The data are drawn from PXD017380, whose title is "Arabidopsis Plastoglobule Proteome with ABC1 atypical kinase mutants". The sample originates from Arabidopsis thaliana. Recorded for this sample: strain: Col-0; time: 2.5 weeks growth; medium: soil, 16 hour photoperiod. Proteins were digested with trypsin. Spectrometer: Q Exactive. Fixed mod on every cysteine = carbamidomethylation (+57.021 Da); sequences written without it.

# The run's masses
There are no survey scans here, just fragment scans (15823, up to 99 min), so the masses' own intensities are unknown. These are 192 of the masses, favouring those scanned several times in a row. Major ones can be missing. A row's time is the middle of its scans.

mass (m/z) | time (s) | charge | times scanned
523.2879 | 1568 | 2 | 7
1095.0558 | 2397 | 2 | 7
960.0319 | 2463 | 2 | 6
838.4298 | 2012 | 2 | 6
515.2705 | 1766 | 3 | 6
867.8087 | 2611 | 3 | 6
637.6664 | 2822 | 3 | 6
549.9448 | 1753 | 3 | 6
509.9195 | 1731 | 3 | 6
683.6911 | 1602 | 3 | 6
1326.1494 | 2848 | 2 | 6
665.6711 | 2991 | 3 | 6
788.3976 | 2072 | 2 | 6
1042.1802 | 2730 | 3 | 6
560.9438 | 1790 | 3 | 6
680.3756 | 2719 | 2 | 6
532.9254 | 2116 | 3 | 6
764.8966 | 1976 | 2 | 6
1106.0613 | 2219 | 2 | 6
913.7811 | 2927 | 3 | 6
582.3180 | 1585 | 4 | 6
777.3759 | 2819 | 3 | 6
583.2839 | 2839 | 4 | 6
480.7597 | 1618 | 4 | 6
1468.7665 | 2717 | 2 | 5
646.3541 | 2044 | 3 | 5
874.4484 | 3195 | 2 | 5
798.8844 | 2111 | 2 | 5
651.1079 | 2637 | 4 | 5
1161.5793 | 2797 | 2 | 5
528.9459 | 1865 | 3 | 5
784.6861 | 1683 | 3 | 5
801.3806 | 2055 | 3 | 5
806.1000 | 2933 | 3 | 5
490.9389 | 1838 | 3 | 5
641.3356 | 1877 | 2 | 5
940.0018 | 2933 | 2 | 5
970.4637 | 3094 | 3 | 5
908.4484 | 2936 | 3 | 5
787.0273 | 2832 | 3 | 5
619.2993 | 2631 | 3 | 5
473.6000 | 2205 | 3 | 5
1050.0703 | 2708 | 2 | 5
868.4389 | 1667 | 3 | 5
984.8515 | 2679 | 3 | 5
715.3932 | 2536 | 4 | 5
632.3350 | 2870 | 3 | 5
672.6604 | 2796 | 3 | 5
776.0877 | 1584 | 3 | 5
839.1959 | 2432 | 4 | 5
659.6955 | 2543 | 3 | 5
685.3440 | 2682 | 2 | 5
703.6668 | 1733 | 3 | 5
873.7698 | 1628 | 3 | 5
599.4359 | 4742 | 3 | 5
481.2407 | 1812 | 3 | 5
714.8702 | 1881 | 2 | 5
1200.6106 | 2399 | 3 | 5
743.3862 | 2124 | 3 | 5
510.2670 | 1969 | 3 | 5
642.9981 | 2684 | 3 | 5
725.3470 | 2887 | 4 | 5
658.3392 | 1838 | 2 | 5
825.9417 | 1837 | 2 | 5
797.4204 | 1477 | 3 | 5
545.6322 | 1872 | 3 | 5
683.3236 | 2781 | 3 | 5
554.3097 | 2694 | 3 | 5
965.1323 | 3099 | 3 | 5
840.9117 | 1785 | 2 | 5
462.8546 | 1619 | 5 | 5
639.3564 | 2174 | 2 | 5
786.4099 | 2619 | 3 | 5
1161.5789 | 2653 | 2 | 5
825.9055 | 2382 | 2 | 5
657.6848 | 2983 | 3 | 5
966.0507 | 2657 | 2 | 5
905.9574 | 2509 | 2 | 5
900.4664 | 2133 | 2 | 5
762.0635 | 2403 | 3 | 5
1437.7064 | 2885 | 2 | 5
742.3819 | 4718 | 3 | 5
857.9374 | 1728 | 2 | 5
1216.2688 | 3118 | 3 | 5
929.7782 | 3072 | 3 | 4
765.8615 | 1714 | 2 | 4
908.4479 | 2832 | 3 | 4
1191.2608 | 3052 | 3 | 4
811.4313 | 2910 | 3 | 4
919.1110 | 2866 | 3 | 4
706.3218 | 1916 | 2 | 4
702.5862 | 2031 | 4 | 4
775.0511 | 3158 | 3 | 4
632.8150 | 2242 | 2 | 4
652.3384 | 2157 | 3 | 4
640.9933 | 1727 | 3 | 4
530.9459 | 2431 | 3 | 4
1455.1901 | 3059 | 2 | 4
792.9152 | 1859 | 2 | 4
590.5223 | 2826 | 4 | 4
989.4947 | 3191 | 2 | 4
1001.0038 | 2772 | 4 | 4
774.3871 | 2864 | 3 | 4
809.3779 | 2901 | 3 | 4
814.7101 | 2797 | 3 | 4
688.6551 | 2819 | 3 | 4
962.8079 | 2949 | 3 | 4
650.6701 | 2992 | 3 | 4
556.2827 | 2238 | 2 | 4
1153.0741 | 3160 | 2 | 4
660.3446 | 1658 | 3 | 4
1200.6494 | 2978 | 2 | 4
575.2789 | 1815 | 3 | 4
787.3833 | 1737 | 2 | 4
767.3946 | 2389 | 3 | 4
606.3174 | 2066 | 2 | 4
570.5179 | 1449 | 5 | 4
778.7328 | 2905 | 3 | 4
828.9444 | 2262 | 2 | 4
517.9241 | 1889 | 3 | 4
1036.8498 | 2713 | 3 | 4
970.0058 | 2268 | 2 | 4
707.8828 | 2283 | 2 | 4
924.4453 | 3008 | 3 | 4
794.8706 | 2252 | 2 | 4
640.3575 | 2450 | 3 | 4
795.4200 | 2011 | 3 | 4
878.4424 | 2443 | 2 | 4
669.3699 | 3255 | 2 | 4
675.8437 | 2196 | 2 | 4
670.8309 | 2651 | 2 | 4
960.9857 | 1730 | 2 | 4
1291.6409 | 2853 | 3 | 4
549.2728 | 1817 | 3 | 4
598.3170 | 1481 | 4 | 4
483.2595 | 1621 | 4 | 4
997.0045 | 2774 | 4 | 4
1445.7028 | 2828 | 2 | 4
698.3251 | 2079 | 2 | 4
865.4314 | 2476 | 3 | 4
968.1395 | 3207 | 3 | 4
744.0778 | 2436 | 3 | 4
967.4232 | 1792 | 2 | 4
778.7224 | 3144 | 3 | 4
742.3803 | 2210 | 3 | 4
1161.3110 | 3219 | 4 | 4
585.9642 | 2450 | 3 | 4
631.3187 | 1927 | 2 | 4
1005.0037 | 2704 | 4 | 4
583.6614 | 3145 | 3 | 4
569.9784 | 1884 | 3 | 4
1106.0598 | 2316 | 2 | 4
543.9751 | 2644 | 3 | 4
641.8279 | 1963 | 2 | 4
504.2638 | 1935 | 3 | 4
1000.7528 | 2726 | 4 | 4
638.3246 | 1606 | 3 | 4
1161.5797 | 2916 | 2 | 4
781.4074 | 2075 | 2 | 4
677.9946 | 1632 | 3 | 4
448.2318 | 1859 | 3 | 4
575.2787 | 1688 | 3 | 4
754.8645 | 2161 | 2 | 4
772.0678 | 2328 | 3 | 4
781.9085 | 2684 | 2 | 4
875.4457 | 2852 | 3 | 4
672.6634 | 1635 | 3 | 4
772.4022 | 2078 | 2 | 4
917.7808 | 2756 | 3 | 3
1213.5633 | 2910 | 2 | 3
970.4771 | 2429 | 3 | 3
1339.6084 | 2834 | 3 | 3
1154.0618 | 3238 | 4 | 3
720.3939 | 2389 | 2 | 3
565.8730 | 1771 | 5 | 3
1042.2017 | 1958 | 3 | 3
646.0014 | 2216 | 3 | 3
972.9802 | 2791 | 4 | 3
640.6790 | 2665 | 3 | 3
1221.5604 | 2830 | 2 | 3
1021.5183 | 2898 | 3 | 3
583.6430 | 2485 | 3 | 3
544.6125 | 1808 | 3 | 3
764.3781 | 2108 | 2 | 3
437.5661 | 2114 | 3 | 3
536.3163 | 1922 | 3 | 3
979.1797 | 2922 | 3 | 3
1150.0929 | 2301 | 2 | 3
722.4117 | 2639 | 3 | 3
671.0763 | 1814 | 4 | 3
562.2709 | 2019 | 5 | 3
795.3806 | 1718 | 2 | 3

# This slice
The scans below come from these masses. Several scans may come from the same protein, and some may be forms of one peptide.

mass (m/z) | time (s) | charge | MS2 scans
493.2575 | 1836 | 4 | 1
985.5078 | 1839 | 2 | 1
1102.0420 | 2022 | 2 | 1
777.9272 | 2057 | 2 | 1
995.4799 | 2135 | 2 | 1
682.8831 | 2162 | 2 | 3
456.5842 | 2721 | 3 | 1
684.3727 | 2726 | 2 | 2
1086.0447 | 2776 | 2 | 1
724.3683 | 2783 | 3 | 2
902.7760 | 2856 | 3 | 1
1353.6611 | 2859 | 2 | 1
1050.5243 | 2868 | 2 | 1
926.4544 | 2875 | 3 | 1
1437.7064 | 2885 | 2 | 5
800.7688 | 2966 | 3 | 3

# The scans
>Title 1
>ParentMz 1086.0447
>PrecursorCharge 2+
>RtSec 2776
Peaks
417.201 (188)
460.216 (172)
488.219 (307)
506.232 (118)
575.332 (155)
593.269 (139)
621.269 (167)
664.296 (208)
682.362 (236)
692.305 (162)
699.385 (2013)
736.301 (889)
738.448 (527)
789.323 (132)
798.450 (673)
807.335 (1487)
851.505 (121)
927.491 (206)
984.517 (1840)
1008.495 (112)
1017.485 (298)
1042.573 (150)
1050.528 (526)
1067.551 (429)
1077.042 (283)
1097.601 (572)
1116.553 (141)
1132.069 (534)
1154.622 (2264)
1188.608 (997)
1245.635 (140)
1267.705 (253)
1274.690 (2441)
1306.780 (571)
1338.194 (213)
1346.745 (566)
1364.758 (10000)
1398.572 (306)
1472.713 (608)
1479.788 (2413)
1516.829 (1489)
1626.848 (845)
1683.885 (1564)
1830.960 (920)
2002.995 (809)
Fragment assignments: 699.39 (y6), 798.45 (y7 +V), 927.49 (y8 +E), 984.52 (y9 +G), 1097.60 (y10 +L), 1154.62 (y11 +G), 1267.71 (y12 +L), 1364.76 (y13 +P), 1479.79 (y14 +D), 1626.85 (y15 +F), 1683.89 (y16 +G), 1830.96 (y17 +F), 2003.00 (y19 +GD), 1050.53 (y20++ +P), 488.22 (b5), 692.31 (b7 +GF), 807.34 (b8 +D), 1017.49 (b10 +PL), 1472.71 (b15), 682.36 (y6-NH3), 1346.75 (y13-H2O), 789.32 (b8-H2O), 1077.04 (precursor-H2O++), 621.27 (int(PGDFGF))
Proposed peptides:
1. APGDFGFDPLGLGEVPANLER (99%)
From: Chlorophyll a-b binding protein 6, chloroplastic (LHCA1, Q01667)

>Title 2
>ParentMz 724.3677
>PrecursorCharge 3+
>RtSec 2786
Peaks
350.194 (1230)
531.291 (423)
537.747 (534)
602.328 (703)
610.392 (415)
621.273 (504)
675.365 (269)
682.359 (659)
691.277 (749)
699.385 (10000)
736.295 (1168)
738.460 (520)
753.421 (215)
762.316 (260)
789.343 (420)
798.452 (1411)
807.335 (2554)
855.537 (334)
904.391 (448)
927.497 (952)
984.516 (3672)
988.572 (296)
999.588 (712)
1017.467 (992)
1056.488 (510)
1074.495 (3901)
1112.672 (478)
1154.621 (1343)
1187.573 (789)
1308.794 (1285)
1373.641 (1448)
Same neutral mass as scan 1, in a different charge state and at about the same time. Shared peaks include scan 1's b8, b10, y6, y7, y8, y9 and y11.
Fragment assignments: 531.29 (y4), 602.33 (y5 +A), 699.39 (y6 +P), 350.19 (y6++), 798.45 (y7 +V), 927.50 (y8 +E), 984.52 (y9 +G), 1154.62 (y11 +GL), 807.34 (b8), 904.39 (b9 +P), 1017.47 (b10 +L), 1074.50 (b11 +G), 1187.57 (b12 +L), 1373.64 (b14 +GE), 682.36 (y6-NH3), 1056.49 (b11-H2O), 621.27 (int(PGDFGF))
Proposed peptides:
1. APGDFGFDPLGLGEVPANLER (99%)
From: Chlorophyll a-b binding protein 6, chloroplastic (LHCA1, Q01667)

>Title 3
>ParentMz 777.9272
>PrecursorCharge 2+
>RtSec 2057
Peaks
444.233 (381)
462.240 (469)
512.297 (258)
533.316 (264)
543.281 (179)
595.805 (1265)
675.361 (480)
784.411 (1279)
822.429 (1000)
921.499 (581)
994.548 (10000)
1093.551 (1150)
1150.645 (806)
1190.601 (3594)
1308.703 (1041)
Fragment assignments: 784.41 (y8), 994.55 (y10 +PL), 1150.65 (y12 +GV), 1308.70 (y14 +SA), 462.24 (b5), 444.23 (b5-H2O), 1093.55 (b12-NH3)
Proposed peptides:
1. FVSAGVPLPNAGNVGR (90%)
From: Chlorophyll a-b binding protein 6, chloroplastic (LHCA1, Q01667)

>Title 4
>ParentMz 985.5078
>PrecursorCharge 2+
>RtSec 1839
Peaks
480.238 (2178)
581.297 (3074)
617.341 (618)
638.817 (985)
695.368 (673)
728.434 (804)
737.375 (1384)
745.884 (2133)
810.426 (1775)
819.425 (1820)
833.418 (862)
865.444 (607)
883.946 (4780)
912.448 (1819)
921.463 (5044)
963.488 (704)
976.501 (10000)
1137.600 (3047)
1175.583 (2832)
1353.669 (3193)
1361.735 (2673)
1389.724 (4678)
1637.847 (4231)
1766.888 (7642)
Fragment assignments: 480.24 (y4), 581.30 (y5 +T), 1137.60 (y10), 1353.67 (y12 +TD), 921.46 (y16++), 617.34 (b5), 833.42 (b7 +TD), 1175.58 (b10 +RGE), 638.82 (b11++ +T), 1389.72 (b12 +I), 695.37 (b12++), 745.88 (b13++ +T), 1637.85 (b14 +F), 819.43 (b14++), 1766.89 (b15 +E), 883.95 (b15++), 912.45 (b16++ +G), 963.49 (y9-H2O), 737.38 (b13-NH3++), 810.43 (b14-H2O++), 1361.74 (a12), 976.50 (precursor-H2O++)
Proposed peptides:
1. KNFNITDRGETITFEGK (99%)
From: Protein COFACTOR ASSEMBLY OF COMPLEX C SUBUNIT B CCB1, chloroplastic (CCB1, Q9LSE4)

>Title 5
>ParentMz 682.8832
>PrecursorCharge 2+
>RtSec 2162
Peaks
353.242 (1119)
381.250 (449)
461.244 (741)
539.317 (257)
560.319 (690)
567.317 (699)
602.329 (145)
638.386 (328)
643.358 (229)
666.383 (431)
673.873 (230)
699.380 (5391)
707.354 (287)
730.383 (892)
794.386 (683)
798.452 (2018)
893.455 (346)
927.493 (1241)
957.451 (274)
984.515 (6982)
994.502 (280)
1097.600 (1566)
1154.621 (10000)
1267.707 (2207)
Relative to scan 1, this peptide measures about 806.32 Da lighter. The peaks in common include scan 1's y6, y7, y8, y9, y10, y11 and y12. Shifted by that mass: that scan's b15 to 666.38 (b7 here).
Fragment assignments: 602.33 (y5), 699.38 (y6 +P), 798.45 (y7 +V), 927.49 (y8 +E), 984.52 (y9 +G), 1097.60 (y10 +L), 1154.62 (y11 +G), 1267.71 (y12 +L), 381.25 (b4), 567.32 (b6 +GE), 666.38 (b7 +V), 539.32 (a6), 638.39 (a7), 673.87 (precursor-H2O++)
Proposed peptides:
1. PLGLGEVPANLER (99%)
From: Chlorophyll a-b binding protein 6, chloroplastic (LHCA1, Q01667)

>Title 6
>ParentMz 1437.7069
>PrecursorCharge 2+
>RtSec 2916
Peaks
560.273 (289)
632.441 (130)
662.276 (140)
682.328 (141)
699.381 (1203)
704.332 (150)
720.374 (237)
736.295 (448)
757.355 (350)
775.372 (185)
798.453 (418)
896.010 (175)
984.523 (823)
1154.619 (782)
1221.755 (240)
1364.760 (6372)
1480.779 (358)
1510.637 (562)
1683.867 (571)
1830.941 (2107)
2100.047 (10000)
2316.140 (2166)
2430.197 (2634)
Against scan 2, this peptide measures about 703.32 Da heavier. The peaks in common include scan 2's y6, y7, y9 and y11. Moved by the same mass: that scan's b8 to 1510.64 (b15 here).
Fragment assignments: 699.38 (y6), 798.45 (y7 +V), 984.52 (y9 +GE), 1154.62 (y11 +GL), 1364.76 (y13 +PL), 1683.87 (y16 +GFD), 1830.94 (y17 +F), 2100.05 (y20 +PGD), 2430.20 (y24), 560.27 (b5), 704.33 (b7 +GS), 775.37 (b8 +A), 1510.64 (b15), 757.36 (b8-H2O)
Proposed peptides:
1. PAYLDGSAPGDFGFDPLGLGEVPANLER (90%)
From: Chlorophyll a-b binding protein 6, chloroplastic (LHCA1, Q01667)

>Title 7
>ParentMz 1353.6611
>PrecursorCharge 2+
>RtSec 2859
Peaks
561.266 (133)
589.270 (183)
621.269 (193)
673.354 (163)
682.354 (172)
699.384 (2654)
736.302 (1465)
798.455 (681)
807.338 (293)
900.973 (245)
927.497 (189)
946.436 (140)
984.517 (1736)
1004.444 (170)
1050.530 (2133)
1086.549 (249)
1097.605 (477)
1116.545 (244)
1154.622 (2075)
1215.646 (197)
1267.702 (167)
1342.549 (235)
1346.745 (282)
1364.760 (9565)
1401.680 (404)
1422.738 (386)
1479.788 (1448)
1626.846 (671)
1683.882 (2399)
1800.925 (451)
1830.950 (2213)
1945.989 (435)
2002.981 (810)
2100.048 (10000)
Against scan 6, this peptide measures about 168.09 Da lighter. Shared peaks include scan 6's y6, y7, y9, y11, y13, y16, y17 and y20. Shifted by that mass: that scan's b15 to 1342.55 (b13 here).
Fragment assignments: 699.38 (y6), 798.46 (y7 +V), 927.50 (y8 +E), 984.52 (y9 +G), 1097.61 (y10 +L), 1154.62 (y11 +G), 1267.70 (y12 +L), 1364.76 (y13 +P), 1479.79 (y14 +D), 1626.85 (y15 +F), 1683.88 (y16 +G), 1830.95 (y17 +F), 1945.99 (y18 +D), 2002.98 (y19 +G), 2100.05 (y20 +P), 1050.53 (y20++), 1342.55 (b13), 682.35 (y6-NH3), 1346.75 (y13-H2O), 589.27 (b6-H2O), 621.27 (int(PGDFGF))
Proposed peptides:
1. YLDGSAPGDFGFDPLGLGEVPANLER (99%)
From: Chlorophyll a-b binding protein 6, chloroplastic (LHCA1, Q01667)

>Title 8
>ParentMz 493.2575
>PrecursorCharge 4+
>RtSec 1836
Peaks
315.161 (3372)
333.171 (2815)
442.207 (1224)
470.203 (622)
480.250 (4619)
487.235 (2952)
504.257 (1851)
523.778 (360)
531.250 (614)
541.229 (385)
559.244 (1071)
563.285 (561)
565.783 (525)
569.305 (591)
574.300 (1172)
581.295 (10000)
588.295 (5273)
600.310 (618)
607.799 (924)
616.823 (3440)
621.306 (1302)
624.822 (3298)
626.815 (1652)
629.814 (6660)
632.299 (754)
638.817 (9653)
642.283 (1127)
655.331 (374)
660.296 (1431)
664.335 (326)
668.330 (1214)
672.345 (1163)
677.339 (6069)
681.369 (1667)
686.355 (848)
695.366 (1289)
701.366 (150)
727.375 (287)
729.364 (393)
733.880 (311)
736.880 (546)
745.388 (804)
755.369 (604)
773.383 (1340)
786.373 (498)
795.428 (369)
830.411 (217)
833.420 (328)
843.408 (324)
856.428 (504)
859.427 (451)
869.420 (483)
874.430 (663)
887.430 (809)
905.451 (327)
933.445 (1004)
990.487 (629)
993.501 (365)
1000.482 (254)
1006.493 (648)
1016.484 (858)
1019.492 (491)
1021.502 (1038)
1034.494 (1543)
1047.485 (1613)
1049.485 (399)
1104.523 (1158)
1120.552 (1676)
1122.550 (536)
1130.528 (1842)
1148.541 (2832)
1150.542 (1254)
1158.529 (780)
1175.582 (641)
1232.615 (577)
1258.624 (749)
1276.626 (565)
The same neutral mass as scan 4, at another charge and at about the same time. Shared peaks include scan 4's b7, b10, b11++, b12++, y4 and y5.
Fragment assignments: 333.17 (y3 +EGK), 480.25 (y4 +F), 581.30 (y5 +T), 795.43 (y7 +TI), 569.31 (y10++ +RGE), 626.82 (y11++ +D), 677.34 (y12++ +T), 733.88 (y13++ +I), 504.26 (b4), 833.42 (b7 +ITD), 523.78 (b9++ +RG), 1175.58 (b10 +E), 588.30 (b10++), 1276.63 (b11 +T), 638.82 (b11++), 695.37 (b12++ +I), 315.16 (y3-H2O), 563.29 (y5-H2O), 1120.55 (y10-NH3), 668.33 (y12-H2O++), 487.24 (b4-NH3), 600.31 (b5-NH3), 701.37 (b6-NH3), 1258.62 (b11-H2O), 629.81 (b11-H2O++), 686.36 (b12-H2O++), 736.88 (b13-H2O++)
Proposed peptides:
1. KNFNITDRGETITFEGK (99%)
From: Protein COFACTOR ASSEMBLY OF COMPLEX C SUBUNIT B CCB1, chloroplastic (CCB1, Q9LSE4)

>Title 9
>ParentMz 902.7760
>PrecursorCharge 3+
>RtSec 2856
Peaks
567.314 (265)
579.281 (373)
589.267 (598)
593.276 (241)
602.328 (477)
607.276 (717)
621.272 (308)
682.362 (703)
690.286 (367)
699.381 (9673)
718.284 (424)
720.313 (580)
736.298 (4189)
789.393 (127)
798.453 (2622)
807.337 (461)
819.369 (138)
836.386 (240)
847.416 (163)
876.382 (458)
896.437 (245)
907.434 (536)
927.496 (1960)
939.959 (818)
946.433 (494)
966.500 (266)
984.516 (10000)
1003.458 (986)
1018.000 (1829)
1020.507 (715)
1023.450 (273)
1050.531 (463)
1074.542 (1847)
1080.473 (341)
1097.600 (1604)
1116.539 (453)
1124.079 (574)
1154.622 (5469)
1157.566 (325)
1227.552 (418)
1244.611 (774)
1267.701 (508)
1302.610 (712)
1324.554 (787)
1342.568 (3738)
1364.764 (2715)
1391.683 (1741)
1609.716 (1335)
Same neutral mass as scan 7, at another charge and at about the same time. The peaks in common include scan 7's y7, y8, y9, y10, y11, y12, y13 and y20++.
Fragment assignments: 602.33 (y5), 699.38 (y6 +P), 798.45 (y7 +V), 927.50 (y8 +E), 984.52 (y9 +G), 1097.60 (y10 +L), 1154.62 (y11 +G), 1267.70 (y12 +L), 1364.76 (y13 +P), 1050.53 (y20++), 607.28 (b6), 876.38 (b9 +PGD), 1023.45 (b10 +F), 1080.47 (b11 +G), 1227.55 (b12 +F), 1342.57 (b13 +D), 1609.72 (b16 +PLG), 682.36 (y6-NH3), 966.50 (y9-H2O), 589.27 (b6-H2O), 1324.55 (b13-H2O), 579.28 (a6), 567.31 (int(PLGLGE)), 621.27 (int(PGDFGF))
Proposed peptides:
1. YLDGSAPGDFGFDPLGLGEVPANLER (99%)
From: Chlorophyll a-b binding protein 6, chloroplastic (LHCA1, Q01667)

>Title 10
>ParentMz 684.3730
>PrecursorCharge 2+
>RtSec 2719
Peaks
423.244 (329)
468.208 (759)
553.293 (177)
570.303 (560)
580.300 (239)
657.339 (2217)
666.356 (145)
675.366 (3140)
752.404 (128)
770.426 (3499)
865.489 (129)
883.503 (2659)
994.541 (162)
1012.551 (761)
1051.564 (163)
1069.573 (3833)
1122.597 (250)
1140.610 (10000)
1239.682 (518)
Fragment assignments: 570.30 (y4), 657.34 (y5 +S), 770.43 (y6 +L), 883.50 (y7 +I), 1012.55 (y8 +E), 1069.57 (y9 +G), 1140.61 (y10 +A), 1239.68 (y11 +V), 865.49 (y7-H2O), 994.54 (y8-H2O), 1051.56 (y9-H2O), 1122.60 (y10-H2O), 468.21 (b5-NH3), 675.37 (precursor-H2O++)
Proposed peptides:
1. QVAGEILSFFTR (99%)
From: Protein COFACTOR ASSEMBLY OF COMPLEX C SUBUNIT B CCB1, chloroplastic (CCB1, Q9LSE4)

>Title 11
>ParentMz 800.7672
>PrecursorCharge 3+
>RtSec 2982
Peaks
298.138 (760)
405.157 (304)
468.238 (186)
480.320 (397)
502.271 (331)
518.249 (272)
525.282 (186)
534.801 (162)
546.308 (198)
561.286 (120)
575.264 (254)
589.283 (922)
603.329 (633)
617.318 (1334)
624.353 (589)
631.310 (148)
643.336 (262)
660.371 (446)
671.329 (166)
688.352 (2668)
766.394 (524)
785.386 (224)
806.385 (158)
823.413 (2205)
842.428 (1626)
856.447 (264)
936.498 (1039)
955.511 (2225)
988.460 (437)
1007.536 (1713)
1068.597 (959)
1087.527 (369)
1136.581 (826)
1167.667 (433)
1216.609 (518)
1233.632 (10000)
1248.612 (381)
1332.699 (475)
Fragment assignments: 546.31 (y4), 603.33 (y5 +G), 766.39 (y6 +Y), 823.41 (y7 +G), 936.50 (y8 +L), 1007.54 (y9 +A), 1136.58 (y10 +E), 1233.63 (y11 +P), 617.32 (y11++), 1332.70 (y12 +V), 405.16 (b3 +WAM(+15.99)), 518.25 (b4 +L), 589.28 (b5 +A), 688.35 (b6 +V), 842.43 (b8 +PG), 955.51 (b9 +I), 1068.60 (b10 +L), 1167.67 (b11 +V), 806.39 (y7-NH3), 1216.61 (y11-NH3), 525.28 (b5-CH4SO), 624.35 (b6-CH4SO), 561.29 (a5), 480.32 (int(PGILV)), 631.31 (int(PEALGY))
Proposed peptides:
1. WAM(+15.99)LAVPGILVPEALGYGNWVK (99%)
From: Chlorophyll a-b binding protein 6, chloroplastic (LHCA1, Q01667)

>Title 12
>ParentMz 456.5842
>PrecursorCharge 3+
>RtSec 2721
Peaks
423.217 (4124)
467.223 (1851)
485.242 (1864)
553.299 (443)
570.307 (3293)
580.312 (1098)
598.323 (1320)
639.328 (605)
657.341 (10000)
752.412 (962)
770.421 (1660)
The same neutral mass as scan 10, at another charge and at about the same time. Shared peaks include scan 10's y4, y5 and y6.
Fragment assignments: 570.31 (y4), 657.34 (y5 +S), 770.42 (y6 +L), 485.24 (b5), 598.32 (b6 +I), 639.33 (y5-H2O), 752.41 (y6-H2O), 467.22 (b5-H2O), 580.31 (b6-H2O)
Proposed peptides:
1. QVAGEILSFFTR (90%)
From: Protein COFACTOR ASSEMBLY OF COMPLEX C SUBUNIT B CCB1, chloroplastic (CCB1, Q9LSE4)

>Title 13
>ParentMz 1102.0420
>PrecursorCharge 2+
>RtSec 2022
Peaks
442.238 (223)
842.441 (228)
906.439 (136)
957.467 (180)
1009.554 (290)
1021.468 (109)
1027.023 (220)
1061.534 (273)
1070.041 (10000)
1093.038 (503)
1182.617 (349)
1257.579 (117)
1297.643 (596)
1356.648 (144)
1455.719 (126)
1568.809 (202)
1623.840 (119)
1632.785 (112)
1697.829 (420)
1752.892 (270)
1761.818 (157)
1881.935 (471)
Fragment assignments: 906.44 (y7), 1021.47 (y8 +D), 1632.79 (y14), 1761.82 (y15 +E), 442.24 (b4), 1182.62 (b11), 1297.64 (b12 +D), 1623.84 (b15 +VQV), 1752.89 (b16 +E), 1881.94 (b17 +E), 842.44 (y7-CH4SO), 957.47 (y8-CH4SO), 1257.58 (y11-CH4SO), 1356.65 (y12-CH4SO), 1455.72 (y13-CH4SO), 1070.04 (precursor-CH4SO++), 1093.04 (precursor-H2O++)
Proposed peptides:
1. GRLDEIVVQGDDVQVEEM(+15.99)R (90%)
From: Protein COFACTOR ASSEMBLY OF COMPLEX C SUBUNIT B CCB1, chloroplastic (CCB1, Q9LSE4)

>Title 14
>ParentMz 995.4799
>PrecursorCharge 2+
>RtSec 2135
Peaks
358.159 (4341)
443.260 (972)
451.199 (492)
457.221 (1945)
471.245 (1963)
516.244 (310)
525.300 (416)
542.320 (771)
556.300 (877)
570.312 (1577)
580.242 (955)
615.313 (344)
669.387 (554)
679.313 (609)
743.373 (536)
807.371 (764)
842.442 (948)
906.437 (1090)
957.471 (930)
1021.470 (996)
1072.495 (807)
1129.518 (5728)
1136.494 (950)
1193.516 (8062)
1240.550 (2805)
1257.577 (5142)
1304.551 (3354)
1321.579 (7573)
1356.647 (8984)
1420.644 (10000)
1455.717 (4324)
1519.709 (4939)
Fragment assignments: 451.20 (y3 +EM(+15.99)R), 580.24 (y4 +E), 679.31 (y5 +V), 807.37 (y6 +Q), 906.44 (y7 +V), 1021.47 (y8 +D), 1136.49 (y9 +D), 1193.52 (y10 +G), 1321.58 (y11 +Q), 1420.64 (y12 +V), 1519.71 (y13 +V), 358.16 (b3 +LDE), 471.25 (b4 +I), 570.31 (b5 +V), 669.39 (b6 +V), 516.24 (y4-CH4SO), 615.31 (y5-CH4SO), 743.37 (y6-CH4SO), 842.44 (y7-CH4SO), 957.47 (y8-CH4SO), 1072.50 (y9-CH4SO), 1129.52 (y10-CH4SO), 1257.58 (y11-CH4SO), 1304.55 (y11-NH3), 1356.65 (y12-CH4SO), 1455.72 (y13-CH4SO), 542.32 (a5)
Proposed peptides:
1. LDEIVVQGDDVQVEEM(+15.99)R (99%)
From: Protein COFACTOR ASSEMBLY OF COMPLEX C SUBUNIT B CCB1, chloroplastic (CCB1, Q9LSE4)

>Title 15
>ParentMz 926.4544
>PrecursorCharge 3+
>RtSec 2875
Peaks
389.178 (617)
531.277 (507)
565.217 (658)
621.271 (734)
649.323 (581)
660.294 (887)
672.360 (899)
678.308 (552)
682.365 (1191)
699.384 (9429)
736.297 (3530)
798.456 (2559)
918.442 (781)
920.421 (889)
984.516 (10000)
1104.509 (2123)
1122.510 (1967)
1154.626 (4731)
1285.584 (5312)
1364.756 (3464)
Relative to scan 7, the neutral mass is about 71.03 Da heavier. Recurring here: that scan's y6, y7, y9, y11 and y13.
Fragment assignments: 699.38 (y6), 798.46 (y7 +V), 984.52 (y9 +GE), 1154.63 (y11 +GL), 1364.76 (y13 +PL), 678.31 (b7), 682.37 (y6-NH3), 660.29 (b7-H2O), 621.27 (int(PGDFGF))
Proposed peptides:
1. AYLDGSAPGDFGFDPLGLGEVPANLER (60%)
From: Chlorophyll a-b binding protein 6, chloroplastic (LHCA1, Q01667), if the peptide is right

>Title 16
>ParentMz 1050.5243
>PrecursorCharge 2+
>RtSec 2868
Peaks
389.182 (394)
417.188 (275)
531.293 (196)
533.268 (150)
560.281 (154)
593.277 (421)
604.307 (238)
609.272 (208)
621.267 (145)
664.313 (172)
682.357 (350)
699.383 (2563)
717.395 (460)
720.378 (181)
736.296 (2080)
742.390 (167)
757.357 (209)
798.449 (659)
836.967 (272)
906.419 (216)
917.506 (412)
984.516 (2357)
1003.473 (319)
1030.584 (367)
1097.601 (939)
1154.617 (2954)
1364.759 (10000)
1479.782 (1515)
Relative to scan 1, the neutral mass is about 71.04 Da lighter. Shared peaks include scan 1's y6, y7, y9, y10, y11, y13 and y14. Shifted by that mass: scan 1's b7 to 621.27 (b6 here), b8 to 736.30 (b7 here).
Fragment assignments: 531.29 (y4), 699.38 (y6 +PA), 798.45 (y7 +V), 984.52 (y9 +GE), 1097.60 (y10 +L), 1154.62 (y11 +G), 1364.76 (y13 +PL), 1479.78 (y14 +D), 621.27 (b6), 736.30 (b7 +D), 682.36 (y6-NH3), 593.28 (a6)
Proposed peptides:
1. PGDFGFDPLGLGEVPANLER (90%)
From: Chlorophyll a-b binding protein 6, chloroplastic (LHCA1, Q01667)

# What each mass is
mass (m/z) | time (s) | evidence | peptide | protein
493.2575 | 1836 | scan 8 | KNFNITDRGETITFEGK | CCB1
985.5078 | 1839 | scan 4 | KNFNITDRGETITFEGK | CCB1
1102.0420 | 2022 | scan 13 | GRLDEIVVQGDDVQVEEM(+15.99)R | CCB1
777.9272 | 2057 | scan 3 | FVSAGVPLPNAGNVGR | LHCA1
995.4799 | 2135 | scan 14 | LDEIVVQGDDVQVEEM(+15.99)R | CCB1
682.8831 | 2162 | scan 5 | PLGLGEVPANLER | LHCA1
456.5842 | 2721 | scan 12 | QVAGEILSFFTR | CCB1
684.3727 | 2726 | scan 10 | QVAGEILSFFTR | CCB1
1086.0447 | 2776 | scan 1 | APGDFGFDPLGLGEVPANLER | LHCA1
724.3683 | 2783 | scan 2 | APGDFGFDPLGLGEVPANLER | LHCA1
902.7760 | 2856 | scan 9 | YLDGSAPGDFGFDPLGLGEVPANLER | LHCA1
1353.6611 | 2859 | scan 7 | YLDGSAPGDFGFDPLGLGEVPANLER | LHCA1
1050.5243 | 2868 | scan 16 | PGDFGFDPLGLGEVPANLER | LHCA1
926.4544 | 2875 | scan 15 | AYLDGSAPGDFGFDPLGLGEVPANLER (uncertain) | LHCA1, if the peptide is right
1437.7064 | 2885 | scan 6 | PAYLDGSAPGDFGFDPLGLGEVPANLER | LHCA1
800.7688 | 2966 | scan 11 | WAM(+15.99)LAVPGILVPEALGYGNWVK | LHCA1

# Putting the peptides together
- Scans 1, 2, 3, 5, 6, 7, 9, 11 and 16: 7 peptides of Chlorophyll a-b binding protein 6, chloroplastic (LHCA1, Q01667). These scans cover residues 26-41, 55-82 and 93-114 of its 241 residues. Scan 15 may belong here too.
- Scans 4, 8, 10, 12, 13 and 14: 4 peptides of Protein COFACTOR ASSEMBLY OF COMPLEX C SUBUNIT B CCB1, chloroplastic (CCB1, Q9LSE4). These scans cover residues 129-157 and 228-246 of its 267 residues.